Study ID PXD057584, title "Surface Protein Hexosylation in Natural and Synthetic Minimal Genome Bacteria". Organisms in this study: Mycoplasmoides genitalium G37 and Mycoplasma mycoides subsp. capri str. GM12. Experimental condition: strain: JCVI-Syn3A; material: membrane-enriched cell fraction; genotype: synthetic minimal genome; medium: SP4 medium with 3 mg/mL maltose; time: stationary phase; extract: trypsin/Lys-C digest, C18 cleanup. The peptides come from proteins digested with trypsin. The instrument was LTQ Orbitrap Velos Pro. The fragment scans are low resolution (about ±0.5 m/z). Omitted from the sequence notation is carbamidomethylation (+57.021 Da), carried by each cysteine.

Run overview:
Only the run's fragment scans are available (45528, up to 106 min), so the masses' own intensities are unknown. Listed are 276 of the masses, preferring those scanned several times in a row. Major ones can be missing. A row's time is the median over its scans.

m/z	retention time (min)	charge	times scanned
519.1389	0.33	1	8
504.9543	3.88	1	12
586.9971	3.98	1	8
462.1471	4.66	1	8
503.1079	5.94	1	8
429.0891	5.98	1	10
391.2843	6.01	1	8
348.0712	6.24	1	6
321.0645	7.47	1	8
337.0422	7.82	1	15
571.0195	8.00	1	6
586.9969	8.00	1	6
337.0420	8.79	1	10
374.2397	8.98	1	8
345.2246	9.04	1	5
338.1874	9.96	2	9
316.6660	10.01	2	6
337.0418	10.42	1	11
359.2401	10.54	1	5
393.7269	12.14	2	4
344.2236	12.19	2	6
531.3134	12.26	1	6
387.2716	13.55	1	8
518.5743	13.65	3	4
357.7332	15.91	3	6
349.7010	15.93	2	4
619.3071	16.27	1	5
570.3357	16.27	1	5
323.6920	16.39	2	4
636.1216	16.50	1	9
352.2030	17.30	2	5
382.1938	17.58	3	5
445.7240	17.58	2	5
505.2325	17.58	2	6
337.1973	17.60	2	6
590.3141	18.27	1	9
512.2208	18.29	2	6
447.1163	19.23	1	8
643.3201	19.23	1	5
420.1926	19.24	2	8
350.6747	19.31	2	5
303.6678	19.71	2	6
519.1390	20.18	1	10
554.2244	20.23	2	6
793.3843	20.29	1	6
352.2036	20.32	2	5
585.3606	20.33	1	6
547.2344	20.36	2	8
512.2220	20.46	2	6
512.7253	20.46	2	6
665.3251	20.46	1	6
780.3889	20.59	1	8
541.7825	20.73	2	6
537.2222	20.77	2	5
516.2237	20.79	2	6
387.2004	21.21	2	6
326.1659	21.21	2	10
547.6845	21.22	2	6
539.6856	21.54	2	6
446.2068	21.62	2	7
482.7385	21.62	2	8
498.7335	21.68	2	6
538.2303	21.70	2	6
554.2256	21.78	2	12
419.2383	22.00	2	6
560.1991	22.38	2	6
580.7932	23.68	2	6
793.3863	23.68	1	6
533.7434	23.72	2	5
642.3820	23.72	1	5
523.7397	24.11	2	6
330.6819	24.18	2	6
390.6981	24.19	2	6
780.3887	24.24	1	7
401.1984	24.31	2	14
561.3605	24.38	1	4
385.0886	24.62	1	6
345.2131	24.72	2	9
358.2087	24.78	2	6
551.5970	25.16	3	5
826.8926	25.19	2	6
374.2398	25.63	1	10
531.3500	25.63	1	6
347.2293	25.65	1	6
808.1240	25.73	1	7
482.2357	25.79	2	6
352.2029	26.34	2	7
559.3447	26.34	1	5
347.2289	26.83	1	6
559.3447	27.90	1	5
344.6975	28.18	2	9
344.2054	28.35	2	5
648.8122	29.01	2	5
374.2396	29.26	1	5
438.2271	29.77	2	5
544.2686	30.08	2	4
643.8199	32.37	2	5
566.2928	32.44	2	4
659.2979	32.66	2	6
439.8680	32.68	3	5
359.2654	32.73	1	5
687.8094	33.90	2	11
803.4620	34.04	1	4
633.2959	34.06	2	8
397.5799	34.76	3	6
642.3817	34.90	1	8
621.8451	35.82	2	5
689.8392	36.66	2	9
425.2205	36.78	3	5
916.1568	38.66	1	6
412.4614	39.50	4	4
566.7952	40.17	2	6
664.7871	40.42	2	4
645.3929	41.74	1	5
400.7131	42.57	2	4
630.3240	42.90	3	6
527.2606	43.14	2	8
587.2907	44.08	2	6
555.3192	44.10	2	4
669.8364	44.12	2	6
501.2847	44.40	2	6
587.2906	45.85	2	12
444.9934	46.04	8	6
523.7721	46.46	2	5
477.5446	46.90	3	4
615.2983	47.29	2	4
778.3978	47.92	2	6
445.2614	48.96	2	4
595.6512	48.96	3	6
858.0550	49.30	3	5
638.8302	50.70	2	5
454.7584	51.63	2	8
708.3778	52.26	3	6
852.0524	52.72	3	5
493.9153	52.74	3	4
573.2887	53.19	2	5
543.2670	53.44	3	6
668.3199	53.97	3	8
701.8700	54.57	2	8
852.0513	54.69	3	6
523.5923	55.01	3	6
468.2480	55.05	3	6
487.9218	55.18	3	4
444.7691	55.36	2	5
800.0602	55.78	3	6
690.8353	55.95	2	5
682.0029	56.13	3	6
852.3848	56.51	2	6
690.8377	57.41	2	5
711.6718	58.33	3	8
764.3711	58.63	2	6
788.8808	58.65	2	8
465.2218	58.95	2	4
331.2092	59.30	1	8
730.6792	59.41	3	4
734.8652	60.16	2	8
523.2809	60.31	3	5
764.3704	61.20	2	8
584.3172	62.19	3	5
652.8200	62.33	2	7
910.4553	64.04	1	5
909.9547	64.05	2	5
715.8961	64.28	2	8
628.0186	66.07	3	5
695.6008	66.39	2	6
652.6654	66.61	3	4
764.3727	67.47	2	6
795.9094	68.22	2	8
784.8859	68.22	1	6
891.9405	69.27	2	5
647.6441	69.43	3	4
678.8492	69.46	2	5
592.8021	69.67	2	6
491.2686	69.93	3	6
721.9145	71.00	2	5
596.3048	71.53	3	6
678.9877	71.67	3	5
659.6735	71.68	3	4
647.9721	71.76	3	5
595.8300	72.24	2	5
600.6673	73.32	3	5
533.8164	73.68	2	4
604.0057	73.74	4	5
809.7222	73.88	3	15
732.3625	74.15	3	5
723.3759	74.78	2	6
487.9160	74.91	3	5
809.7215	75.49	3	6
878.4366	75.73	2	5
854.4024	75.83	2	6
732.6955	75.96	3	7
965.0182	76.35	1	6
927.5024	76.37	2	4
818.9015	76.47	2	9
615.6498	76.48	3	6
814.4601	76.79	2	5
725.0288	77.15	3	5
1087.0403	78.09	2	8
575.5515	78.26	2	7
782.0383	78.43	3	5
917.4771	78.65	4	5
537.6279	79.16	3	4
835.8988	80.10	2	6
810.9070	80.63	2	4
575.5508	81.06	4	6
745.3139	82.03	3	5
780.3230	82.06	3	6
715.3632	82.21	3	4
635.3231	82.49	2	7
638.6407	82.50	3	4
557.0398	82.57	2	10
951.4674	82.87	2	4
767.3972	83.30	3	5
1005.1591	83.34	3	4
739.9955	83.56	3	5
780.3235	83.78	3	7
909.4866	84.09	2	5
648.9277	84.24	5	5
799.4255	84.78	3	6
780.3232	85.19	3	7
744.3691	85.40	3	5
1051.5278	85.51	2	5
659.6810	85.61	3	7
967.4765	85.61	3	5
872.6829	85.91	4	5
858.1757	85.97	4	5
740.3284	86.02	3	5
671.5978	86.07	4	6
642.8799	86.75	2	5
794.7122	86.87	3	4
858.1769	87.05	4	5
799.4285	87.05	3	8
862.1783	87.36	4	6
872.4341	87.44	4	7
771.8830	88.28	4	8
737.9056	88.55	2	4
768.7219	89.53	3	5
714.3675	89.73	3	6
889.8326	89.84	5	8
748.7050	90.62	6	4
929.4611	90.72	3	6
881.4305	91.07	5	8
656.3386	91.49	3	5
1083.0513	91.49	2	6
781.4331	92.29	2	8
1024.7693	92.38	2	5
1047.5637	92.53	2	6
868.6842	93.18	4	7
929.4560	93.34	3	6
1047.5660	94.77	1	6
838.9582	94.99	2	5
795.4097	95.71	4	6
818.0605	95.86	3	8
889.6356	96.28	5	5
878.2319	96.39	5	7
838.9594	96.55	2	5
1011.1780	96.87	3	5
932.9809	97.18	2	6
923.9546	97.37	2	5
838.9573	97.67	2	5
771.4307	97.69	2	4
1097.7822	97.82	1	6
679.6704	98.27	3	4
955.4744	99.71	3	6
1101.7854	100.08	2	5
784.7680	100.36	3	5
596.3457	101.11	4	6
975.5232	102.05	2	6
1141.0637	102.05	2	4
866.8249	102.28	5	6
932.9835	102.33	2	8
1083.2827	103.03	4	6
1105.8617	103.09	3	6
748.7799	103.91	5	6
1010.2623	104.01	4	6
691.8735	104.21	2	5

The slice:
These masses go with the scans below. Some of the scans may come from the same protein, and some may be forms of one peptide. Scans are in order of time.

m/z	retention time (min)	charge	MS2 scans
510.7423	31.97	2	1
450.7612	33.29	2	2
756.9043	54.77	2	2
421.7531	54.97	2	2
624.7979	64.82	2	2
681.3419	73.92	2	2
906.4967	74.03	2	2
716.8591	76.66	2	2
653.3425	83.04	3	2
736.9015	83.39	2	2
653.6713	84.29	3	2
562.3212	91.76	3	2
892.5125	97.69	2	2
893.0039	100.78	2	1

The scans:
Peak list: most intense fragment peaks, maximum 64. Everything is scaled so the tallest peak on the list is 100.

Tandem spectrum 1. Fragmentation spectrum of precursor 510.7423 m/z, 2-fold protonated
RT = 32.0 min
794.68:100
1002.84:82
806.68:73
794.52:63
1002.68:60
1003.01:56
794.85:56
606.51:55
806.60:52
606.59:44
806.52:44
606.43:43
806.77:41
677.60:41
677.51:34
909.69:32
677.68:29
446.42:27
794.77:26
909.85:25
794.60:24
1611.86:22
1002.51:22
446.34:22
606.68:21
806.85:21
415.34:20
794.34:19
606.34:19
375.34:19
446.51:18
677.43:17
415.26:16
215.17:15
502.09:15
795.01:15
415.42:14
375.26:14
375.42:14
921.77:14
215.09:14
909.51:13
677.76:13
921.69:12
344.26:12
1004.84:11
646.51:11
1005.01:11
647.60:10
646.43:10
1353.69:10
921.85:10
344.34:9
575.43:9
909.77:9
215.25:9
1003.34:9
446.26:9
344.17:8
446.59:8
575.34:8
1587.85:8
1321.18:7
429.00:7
Peak labels: 375.34 [y3 +SIR] | 446.42 [y4 +A] | 606.51 [y5 +C] | 677.60 [y6 +A] | 806.68 [y7 +E] | 921.77 [y8 +D] | 215.17 [b2 +VD] | 344.26 [b3 +E] | 415.34 [b4 +A] | 575.43 [b5 +C] | 646.51 [b6 +A] | 502.09 [precursor-H2O++]
Rank 1: VDEACASIR - probable
Source protein: IstB-like ATP binding family protein (TS59_0675, A0AAE2JTN0, Mycoplasma mycoides)

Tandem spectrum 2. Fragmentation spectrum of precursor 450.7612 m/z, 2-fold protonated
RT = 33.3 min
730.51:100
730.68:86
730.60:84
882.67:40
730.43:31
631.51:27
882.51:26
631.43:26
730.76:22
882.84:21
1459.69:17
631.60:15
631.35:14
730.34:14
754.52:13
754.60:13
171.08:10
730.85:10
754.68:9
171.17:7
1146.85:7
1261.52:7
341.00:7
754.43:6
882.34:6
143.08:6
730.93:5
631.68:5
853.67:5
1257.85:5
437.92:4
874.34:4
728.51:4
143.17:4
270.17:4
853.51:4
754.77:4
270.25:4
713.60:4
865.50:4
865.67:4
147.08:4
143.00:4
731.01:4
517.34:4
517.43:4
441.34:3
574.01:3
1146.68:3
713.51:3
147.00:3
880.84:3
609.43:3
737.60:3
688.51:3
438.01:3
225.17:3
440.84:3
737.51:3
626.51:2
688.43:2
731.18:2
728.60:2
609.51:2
Peak labels: 147.08 [y1 +K] | 517.34 [y4 +EIQ] | 631.51 [y5 +N] | 730.51 [y6 +V] | 171.08 [b2 +AV] | 270.17 [b3 +V] | 626.51 [b6 +NEI] | 754.52 [b7 +Q] | 713.60 [y6-NH3] | 609.43 [b6-NH3] | 737.60 [b7-NH3] | 143.08 [a2]
Rank 1: AVVNEIQK - probable
Source protein: IstB-like ATP binding family protein (TS59_0675, A0AAE2JTN0, Mycoplasma mycoides)

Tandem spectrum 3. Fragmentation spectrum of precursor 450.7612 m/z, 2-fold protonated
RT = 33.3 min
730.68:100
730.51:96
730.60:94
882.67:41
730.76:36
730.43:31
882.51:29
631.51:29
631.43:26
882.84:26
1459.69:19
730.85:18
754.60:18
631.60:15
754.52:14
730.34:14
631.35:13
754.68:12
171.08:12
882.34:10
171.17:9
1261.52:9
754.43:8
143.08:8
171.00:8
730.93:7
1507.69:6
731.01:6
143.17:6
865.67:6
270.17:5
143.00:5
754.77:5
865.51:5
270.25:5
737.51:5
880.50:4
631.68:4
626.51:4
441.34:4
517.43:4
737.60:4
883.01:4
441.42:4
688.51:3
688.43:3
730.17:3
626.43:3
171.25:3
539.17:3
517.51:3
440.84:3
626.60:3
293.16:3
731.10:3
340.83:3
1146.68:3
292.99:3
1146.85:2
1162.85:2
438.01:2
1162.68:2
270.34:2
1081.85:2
Same precursor as scan 2 and at about the same time. Recurring here: scan 2's b2, b3, b6, b7, y4, y5 and y6.
Peak labels: 517.43 [y4] | 631.51 [y5 +N] | 730.68 [y6 +V] | 171.08 [b2 +AV] | 270.17 [b3 +V] | 626.51 [b6 +NEI] | 754.60 [b7 +Q] | 737.51 [b7-NH3] | 143.08 [a2]
Rank 1: AVVNEIQK - probable
Source protein: IstB-like ATP binding family protein (TS59_0675, A0AAE2JTN0, Mycoplasma mycoides)

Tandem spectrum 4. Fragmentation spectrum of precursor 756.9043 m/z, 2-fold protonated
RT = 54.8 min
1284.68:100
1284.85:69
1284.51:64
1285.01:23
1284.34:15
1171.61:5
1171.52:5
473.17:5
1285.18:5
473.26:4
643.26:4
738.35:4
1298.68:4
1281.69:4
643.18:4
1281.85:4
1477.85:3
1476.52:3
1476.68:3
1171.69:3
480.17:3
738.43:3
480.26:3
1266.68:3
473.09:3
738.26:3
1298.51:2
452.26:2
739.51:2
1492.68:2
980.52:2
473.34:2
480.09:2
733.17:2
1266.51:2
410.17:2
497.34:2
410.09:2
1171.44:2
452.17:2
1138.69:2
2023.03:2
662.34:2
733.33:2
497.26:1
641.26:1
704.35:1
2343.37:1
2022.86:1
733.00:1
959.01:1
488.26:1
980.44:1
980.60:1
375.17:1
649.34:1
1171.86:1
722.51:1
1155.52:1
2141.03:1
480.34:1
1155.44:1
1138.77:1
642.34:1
Peak labels: none made
Rank 1: no confident match

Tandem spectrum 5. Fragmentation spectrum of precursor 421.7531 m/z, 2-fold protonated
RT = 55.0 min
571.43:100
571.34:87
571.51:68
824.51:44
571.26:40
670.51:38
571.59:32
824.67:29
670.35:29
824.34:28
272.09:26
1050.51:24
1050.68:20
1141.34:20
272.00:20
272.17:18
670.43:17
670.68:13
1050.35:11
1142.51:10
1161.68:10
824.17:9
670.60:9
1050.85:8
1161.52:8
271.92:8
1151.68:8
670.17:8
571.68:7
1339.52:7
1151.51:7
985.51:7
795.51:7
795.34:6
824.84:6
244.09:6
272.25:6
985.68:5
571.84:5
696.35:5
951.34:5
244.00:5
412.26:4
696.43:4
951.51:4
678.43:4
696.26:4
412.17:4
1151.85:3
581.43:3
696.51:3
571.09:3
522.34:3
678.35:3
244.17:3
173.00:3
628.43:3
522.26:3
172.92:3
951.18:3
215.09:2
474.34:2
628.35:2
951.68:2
Peak labels: 474.34 [y4] | 571.43 [y5 +P] | 670.51 [y6 +V] | 173.00 [b2 +GD] | 272.09 [b3 +V] | 696.35 [b7] | 678.43 [b7-H2O] | 244.09 [a3]
Rank 1: GDVPTLLK - probable
Source protein: IstB-like ATP binding family protein (TS59_0675, A0AAE2JTN0, Mycoplasma mycoides)

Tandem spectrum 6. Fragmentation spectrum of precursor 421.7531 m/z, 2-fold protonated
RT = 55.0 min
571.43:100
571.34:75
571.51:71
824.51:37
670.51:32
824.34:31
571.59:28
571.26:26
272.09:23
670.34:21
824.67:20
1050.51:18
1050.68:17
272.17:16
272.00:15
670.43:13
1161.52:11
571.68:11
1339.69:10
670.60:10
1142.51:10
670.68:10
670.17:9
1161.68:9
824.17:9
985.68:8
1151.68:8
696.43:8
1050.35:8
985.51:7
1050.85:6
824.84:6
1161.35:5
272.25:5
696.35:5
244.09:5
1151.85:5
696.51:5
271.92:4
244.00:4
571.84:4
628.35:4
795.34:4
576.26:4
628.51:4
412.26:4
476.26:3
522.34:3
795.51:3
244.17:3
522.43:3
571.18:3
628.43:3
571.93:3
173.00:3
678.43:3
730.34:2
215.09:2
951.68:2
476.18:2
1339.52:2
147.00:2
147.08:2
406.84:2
The same precursor as scan 5 and at about the same time. The peaks in common include that scan's b2, b3, b7, y5 and y6.
Peak labels: 147.00 [y1 +K] | 571.43 [y5] | 670.51 [y6 +V] | 173.00 [b2 +GD] | 272.09 [b3 +V] | 696.43 [b7] | 678.43 [b7-H2O] | 244.09 [a3]
Rank 1: GDVPTLLK - probable
Source protein: IstB-like ATP binding family protein (TS59_0675, A0AAE2JTN0, Mycoplasma mycoides)

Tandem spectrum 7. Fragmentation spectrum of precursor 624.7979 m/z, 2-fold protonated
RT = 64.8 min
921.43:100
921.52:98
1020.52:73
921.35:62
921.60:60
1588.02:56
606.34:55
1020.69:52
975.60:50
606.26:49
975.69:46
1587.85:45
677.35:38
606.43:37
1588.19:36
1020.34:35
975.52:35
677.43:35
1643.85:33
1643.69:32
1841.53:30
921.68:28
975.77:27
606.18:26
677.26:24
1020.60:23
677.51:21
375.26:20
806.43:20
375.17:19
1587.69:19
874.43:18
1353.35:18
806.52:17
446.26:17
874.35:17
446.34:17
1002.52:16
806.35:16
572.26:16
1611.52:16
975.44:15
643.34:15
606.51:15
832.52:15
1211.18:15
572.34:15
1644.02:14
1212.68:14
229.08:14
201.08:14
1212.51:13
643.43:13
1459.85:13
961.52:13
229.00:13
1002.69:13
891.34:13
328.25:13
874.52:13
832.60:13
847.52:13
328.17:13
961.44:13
Relative to scan 1, this peptide measures about 228.11 Da heavier. Recurring here: that scan's y3, y4, y5, y6, y7 and y8. Moved by the same mass: scan 1's b3 to 572.26 (b5 here), b4 to 643.34 (b6 here), b6 to 874.43 (b8 here).
Peak labels: 375.26 [y3 +SIR] | 446.26 [y4 +A] | 606.34 [y5 +C] | 677.35 [y6 +A] | 806.43 [y7 +E] | 921.43 [y8 +D] | 1020.52 [y9 +V] | 229.08 [b2 +DL] | 328.25 [b3 +V] | 572.26 [b5 +DE] | 643.34 [b6 +A] | 874.43 [b8 +CA] | 961.52 [b9 +S] | 1002.52 [y9-H2O] | 201.08 [a2]
Rank 1: DLVDEACASIR - confident
Source protein: IstB-like ATP binding family protein (TS59_0675, A0AAE2JTN0, Mycoplasma mycoides)

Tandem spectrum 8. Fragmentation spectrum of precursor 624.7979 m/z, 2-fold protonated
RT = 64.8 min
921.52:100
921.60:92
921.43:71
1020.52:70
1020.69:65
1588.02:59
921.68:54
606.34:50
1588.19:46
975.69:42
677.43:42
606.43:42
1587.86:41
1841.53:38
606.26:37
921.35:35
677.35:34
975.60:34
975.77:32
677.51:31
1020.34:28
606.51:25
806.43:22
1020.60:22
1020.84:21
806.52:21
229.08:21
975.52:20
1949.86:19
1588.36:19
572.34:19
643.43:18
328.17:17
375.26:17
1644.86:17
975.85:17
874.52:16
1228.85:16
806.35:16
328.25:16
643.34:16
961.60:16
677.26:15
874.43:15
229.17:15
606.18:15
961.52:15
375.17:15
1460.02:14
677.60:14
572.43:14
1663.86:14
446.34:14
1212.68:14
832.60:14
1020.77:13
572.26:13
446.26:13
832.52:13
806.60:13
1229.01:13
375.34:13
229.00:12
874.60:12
Same precursor as scan 7 and at about the same time. Shared peaks include scan 7's b9, y3, y4, y5, y6, y7, y8 and y9.
Peak labels: 375.26 [y3 +SIR] | 446.34 [y4 +A] | 606.34 [y5 +C] | 677.43 [y6 +A] | 806.43 [y7 +E] | 921.52 [y8 +D] | 1020.52 [y9 +V] | 229.08 [b2 +DL] | 328.17 [b3 +V] | 572.34 [b5 +DE] | 643.43 [b6 +A] | 874.52 [b8 +CA] | 961.60 [b9 +S]
Rank 1: DLVDEACASIR - confident
Source protein: IstB-like ATP binding family protein (TS59_0675, A0AAE2JTN0, Mycoplasma mycoides)

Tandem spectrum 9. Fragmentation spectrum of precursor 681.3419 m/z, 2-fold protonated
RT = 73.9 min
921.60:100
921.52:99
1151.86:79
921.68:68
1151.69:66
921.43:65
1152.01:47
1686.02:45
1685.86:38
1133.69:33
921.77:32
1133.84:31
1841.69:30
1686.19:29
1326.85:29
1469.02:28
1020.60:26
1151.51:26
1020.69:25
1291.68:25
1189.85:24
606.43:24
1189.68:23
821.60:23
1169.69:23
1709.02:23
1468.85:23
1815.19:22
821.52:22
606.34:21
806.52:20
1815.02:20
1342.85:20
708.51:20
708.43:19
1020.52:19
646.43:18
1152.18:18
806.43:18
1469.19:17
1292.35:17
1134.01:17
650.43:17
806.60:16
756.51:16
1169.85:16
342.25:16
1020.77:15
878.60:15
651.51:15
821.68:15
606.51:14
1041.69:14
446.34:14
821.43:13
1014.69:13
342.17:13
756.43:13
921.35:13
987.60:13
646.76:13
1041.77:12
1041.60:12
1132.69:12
Against scan 7, this peptide measures about 113.09 Da heavier. Recurring here: scan 7's y4, y5, y7, y8 and y9. Shifted by that mass: that scan's b2 to 342.25 (b3 here), b6 to 756.51 (b7 here), b8 to 987.60 (b9 here).
Peak labels: 446.34 [y4] | 606.43 [y5 +C] | 806.52 [y7 +EA] | 921.60 [y8 +D] | 1020.60 [y9 +V] | 1133.69 [y10 +L] | 342.25 [b3 +IDL] | 756.51 [b7] | 987.60 [b9 +CA] | 1169.69 [b11-H2O]
Rank 1: IDLVDEACASIR - probable
Source protein: IstB-like ATP binding family protein (TS59_0675, A0AAE2JTN0, Mycoplasma mycoides)

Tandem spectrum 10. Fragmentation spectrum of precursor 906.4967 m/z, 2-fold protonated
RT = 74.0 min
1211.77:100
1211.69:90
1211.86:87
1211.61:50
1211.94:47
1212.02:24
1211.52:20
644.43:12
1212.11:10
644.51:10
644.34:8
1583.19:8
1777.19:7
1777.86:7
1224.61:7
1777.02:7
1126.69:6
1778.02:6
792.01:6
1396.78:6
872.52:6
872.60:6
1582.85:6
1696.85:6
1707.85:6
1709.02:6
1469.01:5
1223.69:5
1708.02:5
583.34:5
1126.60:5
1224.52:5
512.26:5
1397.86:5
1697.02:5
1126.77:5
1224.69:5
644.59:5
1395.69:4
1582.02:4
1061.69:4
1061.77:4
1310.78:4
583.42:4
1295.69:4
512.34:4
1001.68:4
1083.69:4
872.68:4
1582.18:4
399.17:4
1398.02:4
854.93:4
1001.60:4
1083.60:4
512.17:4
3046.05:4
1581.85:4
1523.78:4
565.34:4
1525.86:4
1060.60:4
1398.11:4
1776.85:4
Peak labels: 644.43 [y5] | 872.52 [y7 +LD] | 1001.68 [y8 +E] | 1211.77 [y10 +PI] | 1310.78 [y11 +V] | 1469.01 [y13 +AS] | 1582.02 [y14 +L] | 1395.69 [b13] | 583.34 [b6-H2O]
Rank 1: TELASVPIELDQVNRK - probable
Source protein: IstB-like ATP binding family protein (TS59_0675, A0AAE2JTN0, Mycoplasma mycoides)

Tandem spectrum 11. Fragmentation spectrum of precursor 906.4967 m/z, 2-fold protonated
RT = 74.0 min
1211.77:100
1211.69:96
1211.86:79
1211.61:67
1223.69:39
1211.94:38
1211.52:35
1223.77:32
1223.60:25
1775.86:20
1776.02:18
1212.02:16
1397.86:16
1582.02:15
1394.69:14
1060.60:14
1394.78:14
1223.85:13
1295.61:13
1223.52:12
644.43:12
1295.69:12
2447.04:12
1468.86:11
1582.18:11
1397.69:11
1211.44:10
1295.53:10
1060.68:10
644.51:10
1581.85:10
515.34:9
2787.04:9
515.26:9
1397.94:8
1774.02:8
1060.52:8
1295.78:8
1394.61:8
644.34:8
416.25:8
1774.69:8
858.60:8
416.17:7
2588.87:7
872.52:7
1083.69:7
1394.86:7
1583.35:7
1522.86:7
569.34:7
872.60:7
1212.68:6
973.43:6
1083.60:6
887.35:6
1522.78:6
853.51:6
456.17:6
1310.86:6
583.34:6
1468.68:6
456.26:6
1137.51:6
The same precursor as scan 10 and at about the same time. The peaks in common include scan 10's y5, y7, y10, y11, y13 and y14.
Peak labels: 644.43 [y5] | 872.52 [y7 +LD] | 1211.77 [y10 +PIE] | 1310.86 [y11 +V] | 1397.86 [y12 +S] | 1468.86 [y13 +A] | 1582.02 [y14 +L] | 583.34 [b6-H2O]
Rank 1: TELASVPIELDQVNRK - probable
Source protein: IstB-like ATP binding family protein (TS59_0675, A0AAE2JTN0, Mycoplasma mycoides)

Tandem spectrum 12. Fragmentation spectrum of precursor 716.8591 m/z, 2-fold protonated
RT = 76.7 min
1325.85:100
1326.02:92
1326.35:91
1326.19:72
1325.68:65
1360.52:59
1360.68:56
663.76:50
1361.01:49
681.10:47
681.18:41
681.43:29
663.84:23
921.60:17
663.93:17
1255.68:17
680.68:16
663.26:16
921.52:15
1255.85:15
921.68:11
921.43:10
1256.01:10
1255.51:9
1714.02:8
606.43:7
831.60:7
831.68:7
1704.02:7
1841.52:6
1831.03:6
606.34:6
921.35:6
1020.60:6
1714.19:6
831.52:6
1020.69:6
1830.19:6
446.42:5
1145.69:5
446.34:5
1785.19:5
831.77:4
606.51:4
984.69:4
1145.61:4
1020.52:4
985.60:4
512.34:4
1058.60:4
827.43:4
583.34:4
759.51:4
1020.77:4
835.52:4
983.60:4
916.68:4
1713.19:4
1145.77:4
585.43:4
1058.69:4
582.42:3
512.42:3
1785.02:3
Relative to scan 9, the neutral mass is about 71.03 Da heavier. Shared peaks include scan 9's y4, y5, y8 and y9. Moved by the same mass: scan 9's b7 to 827.43 (b8 here), b9 to 1058.60 (b10 here).
Peak labels: 446.42 [y4] | 606.43 [y5 +C] | 921.60 [y8 +DEA] | 1020.60 [y9 +V] | 681.43 [y12++ +IDL] | 512.34 [b5] | 827.43 [b8 +DEA] | 1058.60 [b10 +CA] | 1145.69 [b11 +S]
Rank 1: AIDLVDEACASIR - probable
Source protein: IstB-like ATP binding family protein (TS59_0675, A0AAE2JTN0, Mycoplasma mycoides)

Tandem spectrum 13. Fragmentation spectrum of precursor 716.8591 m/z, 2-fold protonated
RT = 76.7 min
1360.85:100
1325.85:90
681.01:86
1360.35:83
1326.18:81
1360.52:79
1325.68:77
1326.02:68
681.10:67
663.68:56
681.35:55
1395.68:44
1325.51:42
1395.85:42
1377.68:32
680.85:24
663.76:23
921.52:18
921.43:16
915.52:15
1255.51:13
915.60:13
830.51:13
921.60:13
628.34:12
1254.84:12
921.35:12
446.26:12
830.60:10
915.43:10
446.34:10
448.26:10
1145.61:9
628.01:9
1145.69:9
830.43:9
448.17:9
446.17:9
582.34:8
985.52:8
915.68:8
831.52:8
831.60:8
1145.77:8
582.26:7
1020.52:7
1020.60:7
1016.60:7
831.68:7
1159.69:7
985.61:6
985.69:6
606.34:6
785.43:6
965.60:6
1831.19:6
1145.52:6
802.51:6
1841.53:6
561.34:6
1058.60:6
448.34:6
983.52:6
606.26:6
Same precursor as scan 12 and at about the same time. Shared peaks include scan 12's b10, b11, y4, y5, y8, y9 and y12++.
Peak labels: 446.26 [y4] | 606.34 [y5 +C] | 921.52 [y8 +DEA] | 1020.52 [y9 +V] | 681.35 [y12++ +IDL] | 1058.60 [b10] | 1145.61 [b11 +S]
Rank 1: AIDLVDEACASIR - probable
Source protein: IstB-like ATP binding family protein (TS59_0675, A0AAE2JTN0, Mycoplasma mycoides)

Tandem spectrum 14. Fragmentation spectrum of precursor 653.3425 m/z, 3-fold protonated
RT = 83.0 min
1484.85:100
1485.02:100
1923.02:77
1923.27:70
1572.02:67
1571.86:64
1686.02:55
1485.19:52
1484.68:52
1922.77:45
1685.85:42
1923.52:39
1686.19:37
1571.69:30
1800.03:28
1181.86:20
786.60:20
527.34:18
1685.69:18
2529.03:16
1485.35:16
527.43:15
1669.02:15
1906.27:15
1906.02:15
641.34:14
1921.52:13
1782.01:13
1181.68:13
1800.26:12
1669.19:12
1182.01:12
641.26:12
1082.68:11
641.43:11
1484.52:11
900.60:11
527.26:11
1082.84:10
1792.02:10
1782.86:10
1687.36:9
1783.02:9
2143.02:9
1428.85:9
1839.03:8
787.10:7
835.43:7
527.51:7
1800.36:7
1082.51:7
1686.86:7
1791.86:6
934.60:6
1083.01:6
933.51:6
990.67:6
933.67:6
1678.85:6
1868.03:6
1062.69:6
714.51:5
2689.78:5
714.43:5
Peak labels: 527.34 [y5] | 1082.68 [y10] | 1181.86 [y11 +V] | 714.51 [y13++ +MD] | 1484.85 [y14 +G] | 1572.02 [y15 +S] | 786.60 [y15++] | 1686.02 [y16 +N] | 1800.03 [y17 +N] | 900.60 [y17++] | 1669.02 [y16-NH3] | 1782.01 [y17-H2O] | 1839.03 [y18-H2O] | 1782.86 [y17-H2O isotope]
Rank 1: TGNNSGMDVSNLLKPALAR - probable
Source protein: IstB-like ATP binding family protein (TS59_0675, A0AAE2JTN0, Mycoplasma mycoides)

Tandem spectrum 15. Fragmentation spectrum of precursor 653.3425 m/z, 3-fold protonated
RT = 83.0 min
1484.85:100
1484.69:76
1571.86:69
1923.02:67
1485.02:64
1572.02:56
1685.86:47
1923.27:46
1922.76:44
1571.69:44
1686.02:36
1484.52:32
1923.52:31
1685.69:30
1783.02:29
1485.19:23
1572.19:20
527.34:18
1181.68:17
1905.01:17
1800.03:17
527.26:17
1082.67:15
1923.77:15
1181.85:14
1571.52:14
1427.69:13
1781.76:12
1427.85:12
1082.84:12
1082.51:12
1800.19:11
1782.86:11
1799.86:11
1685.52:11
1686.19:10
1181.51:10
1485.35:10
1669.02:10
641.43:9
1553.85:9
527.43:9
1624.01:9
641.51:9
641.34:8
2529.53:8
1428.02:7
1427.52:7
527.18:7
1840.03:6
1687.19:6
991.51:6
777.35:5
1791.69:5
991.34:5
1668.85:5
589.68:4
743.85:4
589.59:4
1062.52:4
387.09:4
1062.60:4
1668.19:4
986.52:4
The same precursor as scan 14 and at about the same time. Recurring here: that scan's y5, y10, y11, y14, y15, y16 and y17.
Peak labels: 527.34 [y5] | 1082.67 [y10] | 1181.68 [y11 +V] | 1427.69 [y13 +MD] | 1484.85 [y14 +G] | 1571.86 [y15 +S] | 1685.86 [y16 +N] | 1800.03 [y17 +N] | 387.09 [b4] | 777.35 [b8] | 1553.85 [y15-H2O] | 1668.85 [y16-NH3] | 1783.02 [y17-NH3] | 1840.03 [y18-NH3]
Rank 1: TGNNSGMDVSNLLKPALAR - probable
Source protein: IstB-like ATP binding family protein (TS59_0675, A0AAE2JTN0, Mycoplasma mycoides)

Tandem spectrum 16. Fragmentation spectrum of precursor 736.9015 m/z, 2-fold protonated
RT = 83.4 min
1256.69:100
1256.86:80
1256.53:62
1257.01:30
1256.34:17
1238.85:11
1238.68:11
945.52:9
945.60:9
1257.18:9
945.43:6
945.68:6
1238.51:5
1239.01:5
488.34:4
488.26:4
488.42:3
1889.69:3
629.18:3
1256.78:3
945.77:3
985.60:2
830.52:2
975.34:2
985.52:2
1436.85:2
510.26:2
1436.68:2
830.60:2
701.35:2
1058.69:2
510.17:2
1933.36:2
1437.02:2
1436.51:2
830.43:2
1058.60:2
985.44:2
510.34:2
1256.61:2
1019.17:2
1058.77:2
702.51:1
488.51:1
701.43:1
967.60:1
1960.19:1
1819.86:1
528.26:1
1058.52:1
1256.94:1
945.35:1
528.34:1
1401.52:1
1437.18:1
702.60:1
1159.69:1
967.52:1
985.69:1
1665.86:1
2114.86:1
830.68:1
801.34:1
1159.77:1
Peak labels: 488.34 [y4] | 830.52 [y7 +QTI] | 945.52 [y8 +D] | 1256.69 [y11 +PTI] | 629.18 [y11++] | 985.60 [b9] | 1238.85 [y11-H2O] | 510.26 [b5-H2O]
Rank 1: SEPTIDQTISILR - confident
Source protein: IstB-like ATP binding family protein (TS59_0675, A0AAE2JTN0, Mycoplasma mycoides)

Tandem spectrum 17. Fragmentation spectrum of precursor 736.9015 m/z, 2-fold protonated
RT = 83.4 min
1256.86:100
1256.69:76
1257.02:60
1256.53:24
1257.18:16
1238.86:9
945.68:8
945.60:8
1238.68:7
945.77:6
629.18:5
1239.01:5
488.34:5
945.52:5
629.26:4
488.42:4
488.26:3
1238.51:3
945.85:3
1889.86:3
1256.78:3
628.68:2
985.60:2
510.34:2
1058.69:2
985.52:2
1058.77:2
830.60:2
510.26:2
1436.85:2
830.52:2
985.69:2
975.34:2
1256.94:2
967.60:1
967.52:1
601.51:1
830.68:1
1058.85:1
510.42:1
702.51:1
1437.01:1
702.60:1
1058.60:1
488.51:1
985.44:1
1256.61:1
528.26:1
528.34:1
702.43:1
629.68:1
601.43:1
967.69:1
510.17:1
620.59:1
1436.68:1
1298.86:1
The same precursor as scan 16 and at about the same time. Shared peaks include scan 16's b9, y4, y7, y8, y11 and y11++.
Peak labels: 488.34 [y4] | 601.51 [y5 +I] | 830.60 [y7 +QT] | 945.68 [y8 +D] | 1058.69 [y9 +I] | 1256.86 [y11 +PT] | 629.18 [y11++] | 985.60 [b9] | 1238.86 [y11-H2O] | 510.34 [b5-H2O]
Rank 1: SEPTIDQTISILR - confident
Source protein: IstB-like ATP binding family protein (TS59_0675, A0AAE2JTN0, Mycoplasma mycoides)

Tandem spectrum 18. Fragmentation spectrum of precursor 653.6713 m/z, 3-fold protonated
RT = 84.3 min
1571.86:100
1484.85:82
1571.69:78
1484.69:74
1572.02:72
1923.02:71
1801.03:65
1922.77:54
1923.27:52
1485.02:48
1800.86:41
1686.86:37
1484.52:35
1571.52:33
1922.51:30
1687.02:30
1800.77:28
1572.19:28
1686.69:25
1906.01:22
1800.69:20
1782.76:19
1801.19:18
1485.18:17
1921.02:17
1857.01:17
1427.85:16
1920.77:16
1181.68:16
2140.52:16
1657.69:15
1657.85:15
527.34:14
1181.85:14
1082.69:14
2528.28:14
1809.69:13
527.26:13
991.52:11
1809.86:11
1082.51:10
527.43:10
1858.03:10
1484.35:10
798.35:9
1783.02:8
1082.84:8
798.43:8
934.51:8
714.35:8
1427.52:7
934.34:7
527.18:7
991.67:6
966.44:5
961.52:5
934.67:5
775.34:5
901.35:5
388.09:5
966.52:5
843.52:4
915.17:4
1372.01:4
Relative to scan 14, the neutral mass is about 0.99 Da heavier. Recurring here: scan 14's y5, y10, y11, y13++, y14 and y15.
Peak labels: 527.34 [y5] | 1082.69 [y10] | 1181.68 [y11 +V] | 1427.85 [y13 +MD] | 714.35 [y13++] | 1484.85 [y14 +G] | 1571.86 [y15 +S] | 843.52 [y16++ +N] | 1801.03 [y17 +N[Deamidated]] | 901.35 [y17++] | 388.09 [b4]
Rank 1: TGN[Deamidated]NSGMDVSNLLKPALAR - likely; TGNN[Deamidated]SGMDVSNLLKPALAR - unlikely
Source protein: IstB-like ATP binding family protein (TS59_0675, A0AAE2JTN0, Mycoplasma mycoides)

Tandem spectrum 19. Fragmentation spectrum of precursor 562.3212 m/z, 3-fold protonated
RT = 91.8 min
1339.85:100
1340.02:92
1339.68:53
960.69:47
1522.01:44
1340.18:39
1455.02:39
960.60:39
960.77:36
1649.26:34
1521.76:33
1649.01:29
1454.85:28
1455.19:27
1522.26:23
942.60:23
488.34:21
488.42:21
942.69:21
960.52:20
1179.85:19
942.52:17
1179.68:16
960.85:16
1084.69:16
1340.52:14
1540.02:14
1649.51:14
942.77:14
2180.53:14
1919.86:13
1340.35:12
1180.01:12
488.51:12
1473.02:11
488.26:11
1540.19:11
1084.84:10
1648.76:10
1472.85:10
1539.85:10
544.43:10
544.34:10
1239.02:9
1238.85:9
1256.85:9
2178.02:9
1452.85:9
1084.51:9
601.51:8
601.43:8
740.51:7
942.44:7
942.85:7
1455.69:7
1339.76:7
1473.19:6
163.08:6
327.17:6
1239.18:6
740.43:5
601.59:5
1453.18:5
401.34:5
Compared with scan 17, the neutral mass is about 212.15 Da heavier. Shared peaks include that scan's y4, y5 and y11.
Peak labels: 401.34 [y3 +ILR] | 488.34 [y4 +S] | 601.51 [y5 +I] | 1256.85 [y11] | 1473.02 [y13 +SE] | 740.51 [b7] | 1084.69 [b10 +DQT] | 1238.85 [y11-H2O] | 1454.85 [y13-H2O] | 1179.85 [b11-H2O]
Rank 1: LVSEPTIDQTISILR - possible
Source protein: IstB-like ATP binding family protein (TS59_0675, A0AAE2JTN0, Mycoplasma mycoides), if the peptide is right

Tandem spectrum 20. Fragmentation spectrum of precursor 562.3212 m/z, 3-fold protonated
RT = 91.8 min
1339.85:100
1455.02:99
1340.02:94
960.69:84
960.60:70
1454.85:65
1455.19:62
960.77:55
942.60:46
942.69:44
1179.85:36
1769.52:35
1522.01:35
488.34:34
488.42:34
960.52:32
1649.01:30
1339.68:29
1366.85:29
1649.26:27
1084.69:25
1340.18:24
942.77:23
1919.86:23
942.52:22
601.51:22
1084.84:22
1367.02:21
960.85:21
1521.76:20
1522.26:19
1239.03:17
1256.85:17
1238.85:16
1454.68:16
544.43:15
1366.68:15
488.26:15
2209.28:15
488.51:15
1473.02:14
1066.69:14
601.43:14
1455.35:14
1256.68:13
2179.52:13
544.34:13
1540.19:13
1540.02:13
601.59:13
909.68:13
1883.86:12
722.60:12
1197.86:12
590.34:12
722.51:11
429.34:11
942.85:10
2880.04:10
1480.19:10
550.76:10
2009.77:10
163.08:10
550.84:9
Peak labels: none made
Rank 1: not identified

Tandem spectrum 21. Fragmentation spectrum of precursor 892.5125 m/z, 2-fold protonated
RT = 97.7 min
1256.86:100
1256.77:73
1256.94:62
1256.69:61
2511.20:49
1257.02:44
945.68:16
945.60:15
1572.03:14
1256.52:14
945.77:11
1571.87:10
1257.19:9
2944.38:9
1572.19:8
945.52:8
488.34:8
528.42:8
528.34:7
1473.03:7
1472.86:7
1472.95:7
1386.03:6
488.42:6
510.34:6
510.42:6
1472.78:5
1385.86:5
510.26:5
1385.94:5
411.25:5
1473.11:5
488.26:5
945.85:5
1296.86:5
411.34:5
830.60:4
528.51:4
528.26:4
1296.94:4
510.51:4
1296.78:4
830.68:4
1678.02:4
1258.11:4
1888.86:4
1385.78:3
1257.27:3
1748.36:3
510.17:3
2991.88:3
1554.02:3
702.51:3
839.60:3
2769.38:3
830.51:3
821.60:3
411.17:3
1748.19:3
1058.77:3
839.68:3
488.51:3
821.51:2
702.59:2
Relative to scan 16, this peptide measures about 311.22 Da heavier. Recurring here: scan 16's y4, y7, y8 and y11. Moved by the same mass: scan 16's b9 to 1296.86 (b12 here).
Peak labels: 488.34 [y4] | 702.51 [y6 +TI] | 830.60 [y7 +Q] | 945.68 [y8 +D] | 1058.77 [y9 +I] | 1256.86 [y11 +PT] | 1386.03 [y12 +E] | 1473.03 [y13 +S] | 1572.03 [y14 +V] | 528.42 [b5] | 839.60 [b8 +PTI] | 1296.86 [b12] | 1554.02 [y14-H2O] | 510.34 [b5-H2O] | 821.60 [b8-H2O]
Rank 1: VLVSEPTIDQTISILR - probable
Source protein: IstB-like ATP binding family protein (TS59_0675, A0AAE2JTN0, Mycoplasma mycoides)

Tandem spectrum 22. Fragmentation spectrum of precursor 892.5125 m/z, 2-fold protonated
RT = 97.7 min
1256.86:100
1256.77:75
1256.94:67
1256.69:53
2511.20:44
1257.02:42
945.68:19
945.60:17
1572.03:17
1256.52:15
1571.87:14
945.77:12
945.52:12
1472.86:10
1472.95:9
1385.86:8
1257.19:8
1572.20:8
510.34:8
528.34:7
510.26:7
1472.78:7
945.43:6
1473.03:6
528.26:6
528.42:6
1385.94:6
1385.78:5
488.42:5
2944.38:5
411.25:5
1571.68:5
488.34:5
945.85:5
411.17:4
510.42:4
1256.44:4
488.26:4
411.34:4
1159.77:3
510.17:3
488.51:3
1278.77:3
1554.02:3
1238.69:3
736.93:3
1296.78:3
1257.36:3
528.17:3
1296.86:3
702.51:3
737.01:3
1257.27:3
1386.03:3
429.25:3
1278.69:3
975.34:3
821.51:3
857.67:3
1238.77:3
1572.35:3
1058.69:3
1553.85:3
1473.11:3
Same precursor as scan 21 and at about the same time. Shared peaks include that scan's y4, y6, y8, y9, y11, y12, y13 and y14.
Peak labels: 488.42 [y4] | 702.51 [y6 +TI] | 945.68 [y8 +DQ] | 1058.69 [y9 +I] | 1159.77 [y10 +T] | 1256.86 [y11 +P] | 1385.86 [y12 +E] | 1472.86 [y13 +S] | 736.93 [y13++] | 1572.03 [y14 +V] | 528.34 [b5] | 1296.78 [b12] | 1238.69 [y11-H2O] | 1554.02 [y14-H2O] | 510.34 [b5-H2O] | 821.51 [b8-H2O] | 1278.77 [b12-H2O]
Rank 1: VLVSEPTIDQTISILR - probable
Source protein: IstB-like ATP binding family protein (TS59_0675, A0AAE2JTN0, Mycoplasma mycoides)

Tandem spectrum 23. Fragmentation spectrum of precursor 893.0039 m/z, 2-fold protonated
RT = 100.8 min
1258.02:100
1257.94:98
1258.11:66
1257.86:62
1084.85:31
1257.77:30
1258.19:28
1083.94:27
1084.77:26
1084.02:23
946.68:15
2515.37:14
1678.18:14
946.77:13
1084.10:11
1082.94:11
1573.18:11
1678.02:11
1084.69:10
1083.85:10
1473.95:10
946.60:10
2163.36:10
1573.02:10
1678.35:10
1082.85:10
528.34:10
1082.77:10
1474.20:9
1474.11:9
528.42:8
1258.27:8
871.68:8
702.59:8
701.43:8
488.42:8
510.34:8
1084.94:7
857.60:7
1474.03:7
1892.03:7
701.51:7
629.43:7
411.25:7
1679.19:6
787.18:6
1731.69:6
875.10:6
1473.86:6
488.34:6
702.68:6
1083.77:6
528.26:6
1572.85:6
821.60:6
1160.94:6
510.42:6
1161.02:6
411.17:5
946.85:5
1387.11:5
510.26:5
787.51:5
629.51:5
Compared with scan 21, this peptide measures about 0.98 Da heavier. The peaks in common include that scan's b5, y4 and y6.
Peak labels: 488.42 [y4] | 702.59 [y6 +TI] | 946.68 [y8 +DQ[Deamidated]] | 1160.94 [y10 +TI] | 1258.02 [y11 +P] | 629.51 [y11++] | 1387.11 [y12 +E] | 1473.95 [y13 +S] | 1573.18 [y14 +V] | 787.18 [y14++] | 528.34 [b5] | 1083.94 [b10] | 510.34 [b5-H2O] | 821.60 [b8-H2O]
Rank 1: VLVSEPTIDQ[Deamidated]TISILR - probable
Source protein: IstB-like ATP binding family protein (TS59_0675, A0AAE2JTN0, Mycoplasma mycoides)

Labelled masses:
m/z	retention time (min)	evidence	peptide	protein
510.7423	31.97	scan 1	VDEACASIR	IstB-like ATP binding family protein (A0AAE2JTN0)
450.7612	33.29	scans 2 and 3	AVVNEIQK	IstB-like ATP binding family protein (A0AAE2JTN0)
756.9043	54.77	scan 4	unknown	-
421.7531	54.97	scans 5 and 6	GDVPTLLK	IstB-like ATP binding family protein (A0AAE2JTN0)
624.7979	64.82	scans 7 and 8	DLVDEACASIR	IstB-like ATP binding family protein (A0AAE2JTN0)
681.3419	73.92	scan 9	IDLVDEACASIR	IstB-like ATP binding family protein (A0AAE2JTN0)
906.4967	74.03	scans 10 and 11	TELASVPIELDQVNRK	IstB-like ATP binding family protein (A0AAE2JTN0)
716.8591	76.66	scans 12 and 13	AIDLVDEACASIR	IstB-like ATP binding family protein (A0AAE2JTN0)
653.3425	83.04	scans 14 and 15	TGNNSGMDVSNLLKPALAR	IstB-like ATP binding family protein (A0AAE2JTN0)
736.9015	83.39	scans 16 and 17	SEPTIDQTISILR	IstB-like ATP binding family protein (A0AAE2JTN0)
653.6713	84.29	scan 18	TGN[Deamidated]NSGMDVSNLLKPALAR (site uncertain)	IstB-like ATP binding family protein (A0AAE2JTN0)
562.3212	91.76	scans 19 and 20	LVSEPTIDQTISILR (uncertain)	IstB-like ATP binding family protein (A0AAE2JTN0), if the peptide is right
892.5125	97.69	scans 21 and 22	VLVSEPTIDQTISILR	IstB-like ATP binding family protein (A0AAE2JTN0)
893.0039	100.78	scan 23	VLVSEPTIDQ[Deamidated]TISILR	IstB-like ATP binding family protein (A0AAE2JTN0)

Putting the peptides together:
- Scans 1, 2, 3, 5, 6, 7, 8, 9, 10, 11, 12, 13, 14, 15, 16, 17, 18, 21, 22 and 23: 10 peptides of IstB-like ATP binding family protein (TS59_0675, A0AAE2JTN0, Mycoplasma mycoides). These scans cover residues 78-85, 113-120, 141-159, 190-205 and 244-272 of its 713 residues. Scan 19 may belong here too.